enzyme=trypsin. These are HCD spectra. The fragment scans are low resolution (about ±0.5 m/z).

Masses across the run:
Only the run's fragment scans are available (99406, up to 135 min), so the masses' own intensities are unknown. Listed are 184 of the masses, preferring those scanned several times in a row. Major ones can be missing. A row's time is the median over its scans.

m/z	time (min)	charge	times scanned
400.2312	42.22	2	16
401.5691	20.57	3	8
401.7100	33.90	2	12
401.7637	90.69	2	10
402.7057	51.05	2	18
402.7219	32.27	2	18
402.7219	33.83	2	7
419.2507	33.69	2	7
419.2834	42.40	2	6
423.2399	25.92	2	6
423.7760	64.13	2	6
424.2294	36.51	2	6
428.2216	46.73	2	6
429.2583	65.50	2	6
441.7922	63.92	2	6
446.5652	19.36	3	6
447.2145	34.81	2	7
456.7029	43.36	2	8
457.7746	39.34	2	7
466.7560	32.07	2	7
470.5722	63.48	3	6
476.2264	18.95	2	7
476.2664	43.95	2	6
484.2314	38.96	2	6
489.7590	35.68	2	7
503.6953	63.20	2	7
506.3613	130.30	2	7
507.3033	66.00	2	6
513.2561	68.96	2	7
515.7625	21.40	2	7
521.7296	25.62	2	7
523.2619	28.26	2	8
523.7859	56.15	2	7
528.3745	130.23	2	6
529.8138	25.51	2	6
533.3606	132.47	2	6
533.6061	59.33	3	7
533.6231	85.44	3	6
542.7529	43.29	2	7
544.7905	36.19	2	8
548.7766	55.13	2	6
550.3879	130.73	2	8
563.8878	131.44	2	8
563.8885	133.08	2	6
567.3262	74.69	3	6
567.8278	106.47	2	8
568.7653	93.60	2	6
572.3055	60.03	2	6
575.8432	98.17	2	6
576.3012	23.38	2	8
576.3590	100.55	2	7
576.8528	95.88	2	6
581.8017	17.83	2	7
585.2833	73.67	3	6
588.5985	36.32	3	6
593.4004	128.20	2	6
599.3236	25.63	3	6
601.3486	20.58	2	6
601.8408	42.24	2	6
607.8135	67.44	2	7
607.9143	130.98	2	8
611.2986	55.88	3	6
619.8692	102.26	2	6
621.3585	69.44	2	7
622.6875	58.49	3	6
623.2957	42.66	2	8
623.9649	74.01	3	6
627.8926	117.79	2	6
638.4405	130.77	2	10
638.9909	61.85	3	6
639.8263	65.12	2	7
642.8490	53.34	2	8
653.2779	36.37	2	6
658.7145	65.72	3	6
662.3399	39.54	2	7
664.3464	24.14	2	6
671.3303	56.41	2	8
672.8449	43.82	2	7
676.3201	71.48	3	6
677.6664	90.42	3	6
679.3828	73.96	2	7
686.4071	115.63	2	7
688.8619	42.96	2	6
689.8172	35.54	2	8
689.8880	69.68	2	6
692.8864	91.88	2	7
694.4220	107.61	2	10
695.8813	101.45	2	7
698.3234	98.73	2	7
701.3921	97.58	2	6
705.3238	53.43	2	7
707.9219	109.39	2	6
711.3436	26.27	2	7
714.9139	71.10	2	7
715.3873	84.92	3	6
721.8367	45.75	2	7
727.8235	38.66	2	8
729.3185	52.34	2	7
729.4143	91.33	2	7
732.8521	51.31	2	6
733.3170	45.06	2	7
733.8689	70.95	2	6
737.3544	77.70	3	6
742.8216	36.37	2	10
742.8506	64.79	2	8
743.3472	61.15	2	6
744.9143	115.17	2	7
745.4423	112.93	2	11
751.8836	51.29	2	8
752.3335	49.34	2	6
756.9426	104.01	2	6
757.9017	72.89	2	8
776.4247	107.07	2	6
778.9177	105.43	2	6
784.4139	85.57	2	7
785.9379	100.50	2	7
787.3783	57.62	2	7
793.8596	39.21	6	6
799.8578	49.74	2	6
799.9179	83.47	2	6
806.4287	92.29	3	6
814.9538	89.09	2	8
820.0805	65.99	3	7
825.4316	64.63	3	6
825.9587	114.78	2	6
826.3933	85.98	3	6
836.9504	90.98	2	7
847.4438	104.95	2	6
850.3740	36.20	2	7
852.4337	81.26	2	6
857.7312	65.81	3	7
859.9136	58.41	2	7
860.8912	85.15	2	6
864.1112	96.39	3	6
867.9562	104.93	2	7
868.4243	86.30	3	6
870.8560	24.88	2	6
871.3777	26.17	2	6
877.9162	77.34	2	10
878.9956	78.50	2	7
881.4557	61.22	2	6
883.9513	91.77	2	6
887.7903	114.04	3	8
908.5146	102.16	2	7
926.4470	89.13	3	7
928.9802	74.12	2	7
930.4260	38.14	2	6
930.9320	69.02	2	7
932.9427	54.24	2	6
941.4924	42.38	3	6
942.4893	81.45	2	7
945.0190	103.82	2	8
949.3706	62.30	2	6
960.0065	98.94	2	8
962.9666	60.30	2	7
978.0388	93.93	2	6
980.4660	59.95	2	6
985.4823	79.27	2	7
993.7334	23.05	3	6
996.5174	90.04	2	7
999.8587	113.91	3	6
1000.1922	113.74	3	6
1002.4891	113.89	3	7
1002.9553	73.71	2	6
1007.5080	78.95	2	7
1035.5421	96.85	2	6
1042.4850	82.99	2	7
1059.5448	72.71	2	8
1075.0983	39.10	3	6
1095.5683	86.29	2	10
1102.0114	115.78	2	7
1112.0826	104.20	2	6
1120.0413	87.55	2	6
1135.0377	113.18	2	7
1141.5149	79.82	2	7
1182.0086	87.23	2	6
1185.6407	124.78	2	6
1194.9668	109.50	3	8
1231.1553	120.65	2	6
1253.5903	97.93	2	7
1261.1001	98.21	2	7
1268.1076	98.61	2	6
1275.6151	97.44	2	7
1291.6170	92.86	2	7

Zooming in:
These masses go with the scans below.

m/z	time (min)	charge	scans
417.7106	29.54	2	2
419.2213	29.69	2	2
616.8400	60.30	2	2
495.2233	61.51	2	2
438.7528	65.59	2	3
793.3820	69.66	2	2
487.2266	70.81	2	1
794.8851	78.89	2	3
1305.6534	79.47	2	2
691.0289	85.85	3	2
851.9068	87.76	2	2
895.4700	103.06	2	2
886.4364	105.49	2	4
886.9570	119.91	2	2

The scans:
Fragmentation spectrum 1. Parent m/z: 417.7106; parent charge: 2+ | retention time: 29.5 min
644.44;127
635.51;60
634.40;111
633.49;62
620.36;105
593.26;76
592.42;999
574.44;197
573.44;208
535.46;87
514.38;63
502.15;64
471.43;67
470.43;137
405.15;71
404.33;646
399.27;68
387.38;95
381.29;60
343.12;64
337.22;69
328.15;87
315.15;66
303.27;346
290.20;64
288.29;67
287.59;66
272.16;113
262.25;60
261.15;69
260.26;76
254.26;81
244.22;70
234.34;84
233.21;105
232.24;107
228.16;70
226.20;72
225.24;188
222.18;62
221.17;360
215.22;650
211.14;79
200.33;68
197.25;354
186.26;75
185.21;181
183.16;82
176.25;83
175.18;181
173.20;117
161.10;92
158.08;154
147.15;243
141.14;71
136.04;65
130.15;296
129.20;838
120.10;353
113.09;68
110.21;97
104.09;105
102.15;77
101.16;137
Potential peptides: {"ELGMTAGR": "99%"}
Assigned peaks:
y1 175.18
y2 232.24
y3 303.27
y4 404.33
y5 535.46
y6 592.42
b2-H2O 225.24
b5-H2O 514.38
a2 215.22
a3 272.16
M immonium 104.09
y4 iso1 405.15
y6 iso1 593.26

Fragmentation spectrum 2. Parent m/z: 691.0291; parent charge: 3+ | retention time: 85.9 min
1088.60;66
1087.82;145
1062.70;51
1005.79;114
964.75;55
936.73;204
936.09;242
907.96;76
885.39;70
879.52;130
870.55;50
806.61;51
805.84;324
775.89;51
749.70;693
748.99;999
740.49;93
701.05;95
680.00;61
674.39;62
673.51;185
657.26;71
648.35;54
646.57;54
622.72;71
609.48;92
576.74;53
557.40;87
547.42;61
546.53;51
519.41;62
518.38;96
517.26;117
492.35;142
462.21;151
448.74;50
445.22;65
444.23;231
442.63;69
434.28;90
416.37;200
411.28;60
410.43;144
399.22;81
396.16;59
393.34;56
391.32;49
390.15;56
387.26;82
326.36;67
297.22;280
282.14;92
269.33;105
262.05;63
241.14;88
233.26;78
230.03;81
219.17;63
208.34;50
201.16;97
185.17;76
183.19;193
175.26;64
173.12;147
Potential peptides: {"EAGGFIPGVRPGGPTADFLGR": "99%"}
Assigned peaks:
y1 175.26
y4 492.35
y11 1087.82
y12^2+ 622.72
y15^2+ 748.99
y16^2+ 805.84
y19^2+ 936.09
b2 201.16
b5 462.21
b2-H2O 183.19
b4-H2O 297.22
b5-H2O 444.23
b6-H2O 557.40
a3 230.03
a5 434.28
a2 or y3^2+ 173.12
b5-H2O iso1 445.22

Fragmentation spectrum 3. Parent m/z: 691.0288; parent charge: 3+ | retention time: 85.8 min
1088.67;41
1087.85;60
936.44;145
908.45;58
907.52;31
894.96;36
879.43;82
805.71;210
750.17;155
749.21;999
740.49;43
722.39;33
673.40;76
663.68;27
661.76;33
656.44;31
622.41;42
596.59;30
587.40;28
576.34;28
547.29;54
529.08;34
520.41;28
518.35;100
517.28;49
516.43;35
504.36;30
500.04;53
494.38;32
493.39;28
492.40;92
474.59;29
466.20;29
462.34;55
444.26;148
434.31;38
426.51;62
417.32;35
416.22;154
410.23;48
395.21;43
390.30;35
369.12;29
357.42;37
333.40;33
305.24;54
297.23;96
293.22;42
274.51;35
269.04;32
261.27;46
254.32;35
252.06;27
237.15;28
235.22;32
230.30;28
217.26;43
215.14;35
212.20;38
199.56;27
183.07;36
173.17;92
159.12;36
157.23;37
Same precursor as scan 2 and at about the same time. Recurring here: that scan's b5, y4, y12^2+, y15^2+, y16^2+ and y19^2+.
Potential peptides: {"EAGGFIPGVRPGGPTADFLGR": "99%"}
Assigned peaks:
y4 492.40
y12^2+ 622.41
y15^2+ 749.21
y16^2+ 805.71
y17^2+ 879.43
y19^2+ 936.44
b5 462.34
y1-H2O 157.23
b4-H2O 297.23
b5-H2O 444.26
a3 230.30
a2 or y3^2+ 173.17
y4 iso1 493.39

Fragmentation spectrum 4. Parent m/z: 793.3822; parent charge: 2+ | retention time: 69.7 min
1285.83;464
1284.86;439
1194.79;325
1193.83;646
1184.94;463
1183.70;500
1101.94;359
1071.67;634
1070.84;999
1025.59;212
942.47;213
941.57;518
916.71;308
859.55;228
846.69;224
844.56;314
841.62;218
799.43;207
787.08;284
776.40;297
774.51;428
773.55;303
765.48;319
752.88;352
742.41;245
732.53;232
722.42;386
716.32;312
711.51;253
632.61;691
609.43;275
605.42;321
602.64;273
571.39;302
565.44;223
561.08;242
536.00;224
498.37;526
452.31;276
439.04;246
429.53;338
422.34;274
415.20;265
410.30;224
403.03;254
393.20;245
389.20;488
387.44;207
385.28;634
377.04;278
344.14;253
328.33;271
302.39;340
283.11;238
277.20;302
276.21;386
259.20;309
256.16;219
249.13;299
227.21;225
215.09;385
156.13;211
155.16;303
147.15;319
Potential peptides: {"GPM[Oxidation]TLENYQFIEK": "99%"}
Assigned peaks:
y1 147.15
y2 276.21
y3 389.20
y7 941.57
y8 1070.84
y8^2+ 536.00
y9 1183.70
y10 1284.86
y11^2+ 716.32
b2 155.16
b3 302.39
b4 403.03
b4-H2O 385.28
b5-H2O 498.37
b7-NH3 742.41
y7 iso1 942.47
y8 iso1 1071.67

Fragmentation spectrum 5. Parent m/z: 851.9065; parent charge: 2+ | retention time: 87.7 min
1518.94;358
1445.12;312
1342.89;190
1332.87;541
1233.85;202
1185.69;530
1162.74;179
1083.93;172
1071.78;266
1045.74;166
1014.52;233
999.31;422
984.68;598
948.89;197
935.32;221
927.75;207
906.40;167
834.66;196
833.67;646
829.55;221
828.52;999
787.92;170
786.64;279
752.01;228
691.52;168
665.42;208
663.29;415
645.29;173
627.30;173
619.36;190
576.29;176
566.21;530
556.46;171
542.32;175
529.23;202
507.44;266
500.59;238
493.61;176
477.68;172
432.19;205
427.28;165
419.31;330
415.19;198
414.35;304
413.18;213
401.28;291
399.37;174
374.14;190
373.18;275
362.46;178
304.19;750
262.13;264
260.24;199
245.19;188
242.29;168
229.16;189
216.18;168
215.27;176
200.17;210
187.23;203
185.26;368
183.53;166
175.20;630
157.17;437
Potential peptides: {"AIGEFNSGVYVFDER": "99%"}
Assigned peaks:
y1 175.20
y2 304.19
y3 419.31
y4 566.21
y5 665.42
y6 828.52
y7 927.75
y8 984.68
y9 1071.78
y10 1185.69
y11 1332.87
y13 1518.94
b2 185.26
b3 242.29
y3-H2O 401.28
a2 157.17
y6 iso1 829.55

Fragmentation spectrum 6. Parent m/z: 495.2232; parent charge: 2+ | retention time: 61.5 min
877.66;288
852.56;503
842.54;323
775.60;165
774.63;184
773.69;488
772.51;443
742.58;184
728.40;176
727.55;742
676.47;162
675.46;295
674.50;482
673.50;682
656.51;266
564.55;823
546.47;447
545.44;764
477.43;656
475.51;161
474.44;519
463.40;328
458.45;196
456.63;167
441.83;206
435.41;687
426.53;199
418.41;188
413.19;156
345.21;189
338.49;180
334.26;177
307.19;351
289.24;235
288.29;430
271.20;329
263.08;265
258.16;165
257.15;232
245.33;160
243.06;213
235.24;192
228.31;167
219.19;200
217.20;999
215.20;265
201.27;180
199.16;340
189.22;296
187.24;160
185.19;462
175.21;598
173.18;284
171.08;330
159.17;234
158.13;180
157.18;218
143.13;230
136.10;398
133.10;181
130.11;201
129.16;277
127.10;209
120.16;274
Potential peptides: {"M[Oxidation]DYEFLR": "99%"}
Assigned peaks:
y1 175.21
y2 288.29
y3 435.41
y4 564.55
y5 727.55
y6 842.54
b2 263.08
y1-H2O 157.18
y3-NH3 418.41
a2 235.24
Y immonium 136.10
y5 iso1 728.40

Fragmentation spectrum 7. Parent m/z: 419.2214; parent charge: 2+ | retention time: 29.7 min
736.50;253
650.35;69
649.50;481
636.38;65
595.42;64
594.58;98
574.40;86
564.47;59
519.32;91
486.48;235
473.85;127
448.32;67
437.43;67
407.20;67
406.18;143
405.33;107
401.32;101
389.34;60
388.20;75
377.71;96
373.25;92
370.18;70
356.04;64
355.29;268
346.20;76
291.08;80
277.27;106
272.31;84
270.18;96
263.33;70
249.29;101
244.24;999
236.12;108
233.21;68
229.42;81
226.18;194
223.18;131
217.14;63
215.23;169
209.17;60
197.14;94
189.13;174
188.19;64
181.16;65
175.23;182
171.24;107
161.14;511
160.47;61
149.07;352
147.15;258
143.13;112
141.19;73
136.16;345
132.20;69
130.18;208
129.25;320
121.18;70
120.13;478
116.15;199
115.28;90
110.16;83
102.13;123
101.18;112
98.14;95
Potential peptides: {"TSYLEPK": "99%"}
Assigned peaks:
y1 147.15
y2 244.24
y3 373.25
y4 486.48
y5 649.50
y6 736.50
b2 189.13
y1-H2O 129.25
y2-H2O 226.18
y3-H2O 355.29
b2-H2O 171.24
b4-NH3 448.32
a2 161.14
Y immonium 136.16
y5 iso1 650.35

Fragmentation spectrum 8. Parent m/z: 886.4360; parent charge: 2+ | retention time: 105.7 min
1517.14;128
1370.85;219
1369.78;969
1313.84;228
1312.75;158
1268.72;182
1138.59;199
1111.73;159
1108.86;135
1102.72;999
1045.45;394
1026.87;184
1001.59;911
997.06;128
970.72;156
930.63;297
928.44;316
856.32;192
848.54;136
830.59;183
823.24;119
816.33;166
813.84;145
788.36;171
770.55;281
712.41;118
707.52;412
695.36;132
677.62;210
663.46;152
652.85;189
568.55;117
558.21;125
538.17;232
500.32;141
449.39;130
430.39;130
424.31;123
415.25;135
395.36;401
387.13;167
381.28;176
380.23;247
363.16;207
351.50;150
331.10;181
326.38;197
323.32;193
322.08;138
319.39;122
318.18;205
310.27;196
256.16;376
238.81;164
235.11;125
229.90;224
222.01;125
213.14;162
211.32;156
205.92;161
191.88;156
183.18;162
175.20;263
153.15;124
Potential peptides: {"AALFGPLTAFGDTDGYR": "99%"}
Assigned peaks:
y1 175.20
y3 395.36
y8 930.63
y9 1001.59
y10 1102.72
y12 1312.75
y13 1369.78
b3 256.16
y13 iso1 1370.85

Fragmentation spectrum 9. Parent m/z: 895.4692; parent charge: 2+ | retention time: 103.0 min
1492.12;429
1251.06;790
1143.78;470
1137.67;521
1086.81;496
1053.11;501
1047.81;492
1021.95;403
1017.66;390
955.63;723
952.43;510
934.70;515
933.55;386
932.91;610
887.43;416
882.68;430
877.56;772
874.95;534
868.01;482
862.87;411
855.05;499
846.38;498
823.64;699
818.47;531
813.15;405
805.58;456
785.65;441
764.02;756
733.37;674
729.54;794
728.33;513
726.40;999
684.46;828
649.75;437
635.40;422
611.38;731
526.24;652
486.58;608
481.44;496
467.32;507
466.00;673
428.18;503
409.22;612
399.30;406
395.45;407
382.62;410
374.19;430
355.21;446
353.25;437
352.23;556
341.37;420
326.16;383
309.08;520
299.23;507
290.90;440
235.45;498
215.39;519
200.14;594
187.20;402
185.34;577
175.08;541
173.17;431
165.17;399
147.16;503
Potential peptides: {"QAVAGILDAQTFEDALK": "90%"}
Assigned peaks:
y1 147.16
y7 823.64
y10 1137.67
y14 1492.12
b2 200.14
b3 299.23

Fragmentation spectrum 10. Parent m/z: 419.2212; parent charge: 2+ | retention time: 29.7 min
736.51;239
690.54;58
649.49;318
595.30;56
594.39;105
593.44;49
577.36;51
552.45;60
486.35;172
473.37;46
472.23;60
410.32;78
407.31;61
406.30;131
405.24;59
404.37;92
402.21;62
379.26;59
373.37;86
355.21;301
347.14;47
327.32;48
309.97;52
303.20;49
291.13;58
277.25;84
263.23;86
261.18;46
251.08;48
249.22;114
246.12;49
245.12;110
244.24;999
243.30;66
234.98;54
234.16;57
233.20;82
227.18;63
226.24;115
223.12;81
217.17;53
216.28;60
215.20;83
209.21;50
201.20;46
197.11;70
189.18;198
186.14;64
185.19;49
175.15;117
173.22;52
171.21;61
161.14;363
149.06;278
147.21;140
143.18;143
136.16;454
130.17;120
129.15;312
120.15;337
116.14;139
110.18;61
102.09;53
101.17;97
The same precursor as scan 7 and at about the same time. Shared peaks include that scan's b2, y1, y2, y3, y4, y5 and y6.
Potential peptides: {"TSYLEPK": "99%"}
Assigned peaks:
y1 147.21
y2 244.24
y3 373.37
y4 486.35
y5 649.49
y6 736.51
b2 189.18
b5 594.39
y1-H2O 129.15
y2-H2O 226.24
b2-H2O 171.21
a2 161.14
p-H2O^2+ 410.32
Y immonium 136.16

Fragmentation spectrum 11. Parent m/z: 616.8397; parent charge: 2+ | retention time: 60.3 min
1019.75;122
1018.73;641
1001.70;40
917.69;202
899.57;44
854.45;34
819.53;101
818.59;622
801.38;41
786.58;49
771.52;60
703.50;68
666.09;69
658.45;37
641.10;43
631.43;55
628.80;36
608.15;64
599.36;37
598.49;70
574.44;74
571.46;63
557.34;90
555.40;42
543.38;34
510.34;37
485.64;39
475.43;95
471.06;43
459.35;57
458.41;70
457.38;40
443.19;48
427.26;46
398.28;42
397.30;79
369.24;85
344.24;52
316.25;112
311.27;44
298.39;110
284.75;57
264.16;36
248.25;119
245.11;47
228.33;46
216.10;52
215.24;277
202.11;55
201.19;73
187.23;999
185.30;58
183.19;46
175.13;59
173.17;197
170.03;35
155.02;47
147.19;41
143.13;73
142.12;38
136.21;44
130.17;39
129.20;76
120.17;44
Potential peptides: {"TLTVDEVNLTK": "99%"}
Assigned peaks:
y1 147.19
y2 248.25
y4 475.43
y5 574.44
y6 703.50
y7 818.59
y8 917.69
y9 1018.73
b2 215.24
b3 316.25
y1-H2O 129.20
y4-H2O 457.38
y4-NH3 458.41
y8-H2O 899.57
y9-NH3 1001.70
b3-H2O 298.39
b4-H2O 397.30
b8-H2O 854.45
a2 187.23
a6 631.43
y5-NH3 or y10-H2O^2+ 557.34
y7 iso1 819.53
y9 iso1 1019.75

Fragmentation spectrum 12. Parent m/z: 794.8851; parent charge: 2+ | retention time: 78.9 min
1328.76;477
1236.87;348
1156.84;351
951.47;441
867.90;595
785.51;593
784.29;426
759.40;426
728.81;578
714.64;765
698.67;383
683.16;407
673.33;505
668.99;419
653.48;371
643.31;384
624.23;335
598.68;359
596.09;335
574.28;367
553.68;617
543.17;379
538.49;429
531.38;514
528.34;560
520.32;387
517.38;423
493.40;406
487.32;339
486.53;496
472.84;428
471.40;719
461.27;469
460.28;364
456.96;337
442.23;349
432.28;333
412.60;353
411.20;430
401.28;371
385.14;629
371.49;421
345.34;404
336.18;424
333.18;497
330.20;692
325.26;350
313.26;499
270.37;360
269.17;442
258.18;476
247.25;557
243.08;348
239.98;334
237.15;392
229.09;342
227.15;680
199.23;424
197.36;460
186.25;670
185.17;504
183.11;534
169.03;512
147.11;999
Potential peptides: {"IDKEGVFHTEWLD": "35%", "anything else": "65%"}
Assigned peaks:
y2 247.25
b2 229.09
b5 543.17

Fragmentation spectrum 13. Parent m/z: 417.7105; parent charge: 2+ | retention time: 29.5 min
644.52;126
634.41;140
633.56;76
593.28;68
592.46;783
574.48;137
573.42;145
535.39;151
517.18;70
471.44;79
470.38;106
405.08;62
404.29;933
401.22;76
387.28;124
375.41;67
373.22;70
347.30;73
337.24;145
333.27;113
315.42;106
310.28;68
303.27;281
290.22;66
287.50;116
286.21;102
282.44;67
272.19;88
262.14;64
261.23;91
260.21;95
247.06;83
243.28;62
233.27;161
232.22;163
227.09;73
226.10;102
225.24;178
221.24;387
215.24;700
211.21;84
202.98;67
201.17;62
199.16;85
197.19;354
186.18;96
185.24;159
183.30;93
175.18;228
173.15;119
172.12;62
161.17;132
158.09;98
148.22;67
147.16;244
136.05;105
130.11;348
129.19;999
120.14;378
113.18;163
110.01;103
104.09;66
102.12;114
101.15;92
Same precursor as scan 1 and at about the same time. Shared peaks include that scan's y1, y2, y3, y4, y5 and y6.
Potential peptides: {"ELGMTAGR": "99%"}
Assigned peaks:
y1 175.18
y2 232.22
y3 303.27
y4 404.29
y5 535.39
y6 592.46
b2 243.28
y3-NH3 286.21
y4-NH3 387.28
b2-H2O 225.24
a1 102.12
a2 215.24
a3 272.19
M immonium 104.09
y6 iso1 593.28

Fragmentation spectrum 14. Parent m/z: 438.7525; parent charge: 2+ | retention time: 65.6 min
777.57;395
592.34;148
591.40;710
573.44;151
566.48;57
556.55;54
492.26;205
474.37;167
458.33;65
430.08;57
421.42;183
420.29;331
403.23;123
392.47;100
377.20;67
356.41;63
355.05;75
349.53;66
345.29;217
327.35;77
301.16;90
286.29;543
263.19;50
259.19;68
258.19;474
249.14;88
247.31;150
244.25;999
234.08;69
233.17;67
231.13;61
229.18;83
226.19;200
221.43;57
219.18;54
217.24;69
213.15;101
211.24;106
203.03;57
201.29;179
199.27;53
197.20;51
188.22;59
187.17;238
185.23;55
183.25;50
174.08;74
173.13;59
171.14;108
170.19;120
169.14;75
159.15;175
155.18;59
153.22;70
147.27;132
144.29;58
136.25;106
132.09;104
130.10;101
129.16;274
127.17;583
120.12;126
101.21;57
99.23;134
Potential peptides: {"VWVFTPK": "99%"}
Assigned peaks:
y1 147.27
y2 244.25
y3 345.29
y4 492.26
y5 591.40
y6 777.57
b2 286.29
y1-H2O 129.16
y2-H2O 226.19
y3-H2O 327.35
y4-H2O 474.37
y5-H2O 573.44
a2 258.19
F immonium 120.12
W immonium 159.15
y5 iso1 592.34

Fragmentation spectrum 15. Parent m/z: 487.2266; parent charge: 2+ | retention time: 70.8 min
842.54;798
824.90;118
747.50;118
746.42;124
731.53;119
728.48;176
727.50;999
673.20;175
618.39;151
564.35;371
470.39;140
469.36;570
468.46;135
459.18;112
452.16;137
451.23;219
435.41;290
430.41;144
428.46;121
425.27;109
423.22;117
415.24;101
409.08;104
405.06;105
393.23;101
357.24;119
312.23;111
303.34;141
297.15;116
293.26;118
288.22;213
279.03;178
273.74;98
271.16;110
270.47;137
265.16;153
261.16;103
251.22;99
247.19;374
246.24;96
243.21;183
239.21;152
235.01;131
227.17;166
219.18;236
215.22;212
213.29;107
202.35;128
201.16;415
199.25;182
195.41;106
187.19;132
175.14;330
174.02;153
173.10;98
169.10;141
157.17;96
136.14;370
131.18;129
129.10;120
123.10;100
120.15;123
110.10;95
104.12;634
Compared with scan 6, this peptide measures about 15.99 Da lighter. Shared peaks include scan 6's y1, y2, y3, y4, y5 and y6. Shifted by that mass: scan 6's b2 to 247.19.
Potential peptides: {"MDYEFLR": "99%"}
Assigned peaks:
y1 175.14
y2 288.22
y3 435.41
y4 564.35
y5 727.50
y6 842.54
b2 247.19
y1-H2O 157.17
a2 219.18
F immonium 120.15
Y immonium 136.14
y5 iso1 728.48

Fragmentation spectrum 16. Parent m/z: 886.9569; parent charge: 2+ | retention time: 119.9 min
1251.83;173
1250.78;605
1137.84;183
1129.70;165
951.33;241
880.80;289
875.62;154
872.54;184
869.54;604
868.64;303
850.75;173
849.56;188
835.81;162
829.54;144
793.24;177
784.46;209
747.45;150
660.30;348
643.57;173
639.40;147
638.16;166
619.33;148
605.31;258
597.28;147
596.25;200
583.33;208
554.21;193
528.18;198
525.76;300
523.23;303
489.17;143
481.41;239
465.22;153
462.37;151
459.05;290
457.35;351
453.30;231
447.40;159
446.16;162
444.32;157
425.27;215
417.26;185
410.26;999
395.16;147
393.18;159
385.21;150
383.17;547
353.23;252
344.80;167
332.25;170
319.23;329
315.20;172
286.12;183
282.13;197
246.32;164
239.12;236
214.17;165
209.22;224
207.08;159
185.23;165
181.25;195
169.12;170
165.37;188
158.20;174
Potential peptides: {"[Gln->pyro-Glu]-QAVAGILDAQTFEDALK": "90%"}
Assigned peaks:
y4 446.16
y8 951.33
y11 1250.78
b3 282.13
b4 353.23
b5 410.26
b6 523.23
b5-NH3 393.18
b7-NH3 619.33
y11 iso1 1251.83

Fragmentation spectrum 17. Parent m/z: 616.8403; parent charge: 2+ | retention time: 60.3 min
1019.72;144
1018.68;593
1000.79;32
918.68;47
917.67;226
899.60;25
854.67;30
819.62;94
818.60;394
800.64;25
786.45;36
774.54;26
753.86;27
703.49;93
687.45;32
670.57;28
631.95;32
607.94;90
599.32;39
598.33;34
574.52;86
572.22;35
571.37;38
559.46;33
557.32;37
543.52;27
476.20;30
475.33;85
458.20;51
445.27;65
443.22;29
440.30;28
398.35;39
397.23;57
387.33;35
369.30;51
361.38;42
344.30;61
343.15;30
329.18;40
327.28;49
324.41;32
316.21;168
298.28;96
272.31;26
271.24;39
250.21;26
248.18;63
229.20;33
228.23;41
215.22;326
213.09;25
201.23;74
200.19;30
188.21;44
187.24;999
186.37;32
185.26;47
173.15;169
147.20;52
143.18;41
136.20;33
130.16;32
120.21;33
The same precursor as scan 11 and at about the same time. Shared peaks include that scan's y1, y2, y4, y5, y6, y7, y8 and y9.
Potential peptides: {"TLTVDEVNLTK": "99%"}
Assigned peaks:
y1 147.20
y2 248.18
y3 361.38
y4 475.33
y5 574.52
y6 703.49
y7 818.60
y8 917.67
y9 1018.68
b2 215.22
b3 316.21
y1-NH3 130.16
y3-NH3 344.30
y7-H2O 800.64
y8-H2O 899.60
b3-H2O 298.28
b4-H2O 397.23
a2 187.24
a4 387.33
p-H2O^2+ 607.94
y4 iso1 476.20
y7 iso1 819.62
y8 iso1 918.68
y9 iso1 1019.72

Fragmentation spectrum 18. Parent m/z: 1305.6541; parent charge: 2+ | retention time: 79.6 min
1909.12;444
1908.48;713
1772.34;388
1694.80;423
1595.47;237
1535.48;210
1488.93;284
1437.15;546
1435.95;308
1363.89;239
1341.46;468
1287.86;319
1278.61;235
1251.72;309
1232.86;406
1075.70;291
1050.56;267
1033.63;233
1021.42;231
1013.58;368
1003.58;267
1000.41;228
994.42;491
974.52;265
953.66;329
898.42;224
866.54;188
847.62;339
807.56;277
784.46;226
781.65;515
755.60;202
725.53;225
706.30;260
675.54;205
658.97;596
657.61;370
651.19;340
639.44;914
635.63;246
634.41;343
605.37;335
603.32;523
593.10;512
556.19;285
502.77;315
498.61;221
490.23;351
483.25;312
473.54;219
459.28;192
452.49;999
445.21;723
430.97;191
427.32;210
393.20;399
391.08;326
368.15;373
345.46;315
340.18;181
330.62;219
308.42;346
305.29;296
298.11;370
Potential peptides: {"VEM[Oxidation]NLVTSQGVGQSIGSVTITETDK via the M+1 peak": "90%"}
Assigned peaks:
y5 593.10
y6 706.30
y7 807.56
y10 1050.56
y14 1435.95
b4 490.23
b5 603.32
b10 1075.70
y10-NH3 1033.63
b9-H2O 1000.41

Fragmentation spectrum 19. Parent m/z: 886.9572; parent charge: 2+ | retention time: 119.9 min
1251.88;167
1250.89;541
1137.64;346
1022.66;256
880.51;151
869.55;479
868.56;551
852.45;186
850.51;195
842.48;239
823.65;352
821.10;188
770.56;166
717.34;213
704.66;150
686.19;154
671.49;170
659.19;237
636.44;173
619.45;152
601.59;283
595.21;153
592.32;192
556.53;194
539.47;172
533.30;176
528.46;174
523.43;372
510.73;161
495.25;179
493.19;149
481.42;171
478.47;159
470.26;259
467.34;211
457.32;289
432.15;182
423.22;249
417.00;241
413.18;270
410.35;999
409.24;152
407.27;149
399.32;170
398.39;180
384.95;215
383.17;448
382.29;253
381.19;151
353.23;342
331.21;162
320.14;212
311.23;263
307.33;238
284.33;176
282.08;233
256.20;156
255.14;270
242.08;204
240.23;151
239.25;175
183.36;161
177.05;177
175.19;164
The same precursor as scan 16 and at about the same time. The peaks in common include that scan's b3, b4, b5, b6 and y11.
Potential peptides: {"[Gln->pyro-Glu]-QAVAGILDAQTFEDALK": "99%"}
Assigned peaks:
y3 331.21
y7 823.65
y9 1022.66
y10 1137.64
y11 1250.89
b2 183.36
b3 282.08
b4 353.23
b5 410.35
b6 523.43
b7 636.44
b7-NH3 619.45
a5 382.29
y11 iso1 1251.88

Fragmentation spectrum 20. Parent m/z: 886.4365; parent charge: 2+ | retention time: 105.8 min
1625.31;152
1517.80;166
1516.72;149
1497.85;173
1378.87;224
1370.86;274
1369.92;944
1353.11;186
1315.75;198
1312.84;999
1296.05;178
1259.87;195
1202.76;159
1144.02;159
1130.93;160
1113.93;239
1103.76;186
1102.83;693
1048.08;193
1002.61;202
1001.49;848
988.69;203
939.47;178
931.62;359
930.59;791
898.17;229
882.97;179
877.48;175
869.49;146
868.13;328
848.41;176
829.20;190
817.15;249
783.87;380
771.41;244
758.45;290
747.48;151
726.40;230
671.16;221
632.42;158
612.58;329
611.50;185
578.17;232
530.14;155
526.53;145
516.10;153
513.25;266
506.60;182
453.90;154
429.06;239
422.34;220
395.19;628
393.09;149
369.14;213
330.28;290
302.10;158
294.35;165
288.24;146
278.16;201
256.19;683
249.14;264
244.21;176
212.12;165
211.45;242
Same precursor as scan 8 and at about the same time. Recurring here: scan 8's b3, y3, y8, y9, y10, y12 and y13.
Potential peptides: {"AALFGPLTAFGDTDGYR": "99%"}
Assigned peaks:
y3 395.19
y5 611.50
y6 726.40
y8 930.59
y9 1001.49
y10 1102.83
y12 1312.84
y13 1369.92
y14 1516.72
b3 256.19
b8 771.41
p-H2O^2+ 877.48
y8 iso1 931.62
y9 iso1 1002.61
y10 iso1 1103.76
y13 iso1 1370.86
y14 iso1 1517.80

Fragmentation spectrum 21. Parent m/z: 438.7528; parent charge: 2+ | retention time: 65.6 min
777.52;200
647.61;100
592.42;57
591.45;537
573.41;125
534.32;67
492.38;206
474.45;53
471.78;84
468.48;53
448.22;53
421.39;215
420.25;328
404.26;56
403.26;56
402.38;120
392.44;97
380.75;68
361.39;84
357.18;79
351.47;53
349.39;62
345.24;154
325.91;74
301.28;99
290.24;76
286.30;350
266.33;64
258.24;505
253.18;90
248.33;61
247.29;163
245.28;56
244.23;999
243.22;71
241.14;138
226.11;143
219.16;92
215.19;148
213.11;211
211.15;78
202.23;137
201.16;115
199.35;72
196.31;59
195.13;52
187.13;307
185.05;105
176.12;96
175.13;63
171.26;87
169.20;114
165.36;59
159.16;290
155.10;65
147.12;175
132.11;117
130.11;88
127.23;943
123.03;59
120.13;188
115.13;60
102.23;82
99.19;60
The same precursor as scan 14 and at about the same time. Recurring here: scan 14's b2, y1, y2, y3, y4, y5 and y6.
Potential peptides: {"VWVFTPK": "99%"}
Assigned peaks:
y1 147.12
y2 244.23
y3 345.24
y4 492.38
y5 591.45
y6 777.52
b2 286.30
y4-H2O 474.45
y5-H2O 573.41
a2 258.24
F immonium 120.13
W immonium 159.16
y5 iso1 592.42

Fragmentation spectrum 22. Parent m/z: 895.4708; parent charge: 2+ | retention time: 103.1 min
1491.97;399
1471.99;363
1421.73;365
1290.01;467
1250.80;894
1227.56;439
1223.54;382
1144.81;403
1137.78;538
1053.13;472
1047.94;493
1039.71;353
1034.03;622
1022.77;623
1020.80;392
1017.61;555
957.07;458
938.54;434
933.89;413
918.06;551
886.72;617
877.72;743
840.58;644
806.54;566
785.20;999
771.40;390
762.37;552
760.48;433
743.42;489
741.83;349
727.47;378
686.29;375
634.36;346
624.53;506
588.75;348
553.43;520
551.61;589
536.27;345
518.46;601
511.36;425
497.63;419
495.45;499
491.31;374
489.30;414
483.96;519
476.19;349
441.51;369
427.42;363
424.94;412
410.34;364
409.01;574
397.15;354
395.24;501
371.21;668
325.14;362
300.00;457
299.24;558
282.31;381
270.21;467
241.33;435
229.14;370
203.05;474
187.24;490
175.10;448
Same precursor as scan 9 and at about the same time. Shared peaks include scan 9's b3, y10 and y14.
Potential peptides: {"QAVAGILDAQTFEDALK": "90%"}
Assigned peaks:
y9 1022.77
y10 1137.78
y11 1250.80
y14 1491.97
b3 299.24
b5 427.42
b3-NH3 282.31
b5-NH3 410.34
p-H2O^2+ 886.72

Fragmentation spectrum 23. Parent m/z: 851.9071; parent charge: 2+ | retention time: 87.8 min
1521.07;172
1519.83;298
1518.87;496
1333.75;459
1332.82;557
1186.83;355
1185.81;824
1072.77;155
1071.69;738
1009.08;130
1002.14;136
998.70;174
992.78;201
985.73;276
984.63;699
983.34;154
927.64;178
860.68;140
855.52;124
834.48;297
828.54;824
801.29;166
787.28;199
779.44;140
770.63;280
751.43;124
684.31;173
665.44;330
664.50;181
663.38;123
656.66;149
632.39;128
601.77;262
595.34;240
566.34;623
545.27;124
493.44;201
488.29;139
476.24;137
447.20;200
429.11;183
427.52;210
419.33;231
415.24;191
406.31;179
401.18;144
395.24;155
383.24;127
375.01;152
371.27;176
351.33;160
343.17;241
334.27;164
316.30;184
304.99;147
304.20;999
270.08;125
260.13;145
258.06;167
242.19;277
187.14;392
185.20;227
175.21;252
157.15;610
The same precursor as scan 5 and at about the same time. Shared peaks include that scan's y5, y6, y7, y8, y9, y10, y11 and y13.
Potential peptides: {"AIGEFNSGVYVFDER": "99%"}
Assigned peaks:
y1 175.21
y2 304.20
y3 419.33
y4 566.34
y5 665.44
y6 828.54
y7 927.64
y8 984.63
y9 1071.69
y10 1185.81
y11 1332.82
y13 1518.87
b2 185.20
b3 242.19
b4 371.27
b6 632.39
a2 or y1-H2O 157.15
y8 iso1 985.73
y9 iso1 1072.77
y10 iso1 1186.83
y11 iso1 1333.75
y13 iso1 1519.83

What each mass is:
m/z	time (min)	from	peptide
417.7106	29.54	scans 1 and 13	ELGMTAGR
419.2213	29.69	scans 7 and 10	TSYLEPK
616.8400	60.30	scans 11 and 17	TLTVDEVNLTK
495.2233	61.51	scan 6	M[Oxidation]DYEFLR
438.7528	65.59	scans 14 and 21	VWVFTPK
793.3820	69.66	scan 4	GPM[Oxidation]TLENYQFIEK
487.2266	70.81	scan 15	MDYEFLR
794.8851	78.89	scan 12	IDKEGVFHTEWLD (only a guess)
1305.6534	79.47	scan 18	VEM[Oxidation]NLVTSQGVGQSIGSVTITETDK via the M+1 peak
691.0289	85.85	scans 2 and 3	EAGGFIPGVRPGGPTADFLGR
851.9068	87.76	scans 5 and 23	AIGEFNSGVYVFDER
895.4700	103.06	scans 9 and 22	QAVAGILDAQTFEDALK
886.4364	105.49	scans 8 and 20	AALFGPLTAFGDTDGYR
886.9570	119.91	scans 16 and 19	[Gln->pyro-Glu]-QAVAGILDAQTFEDALK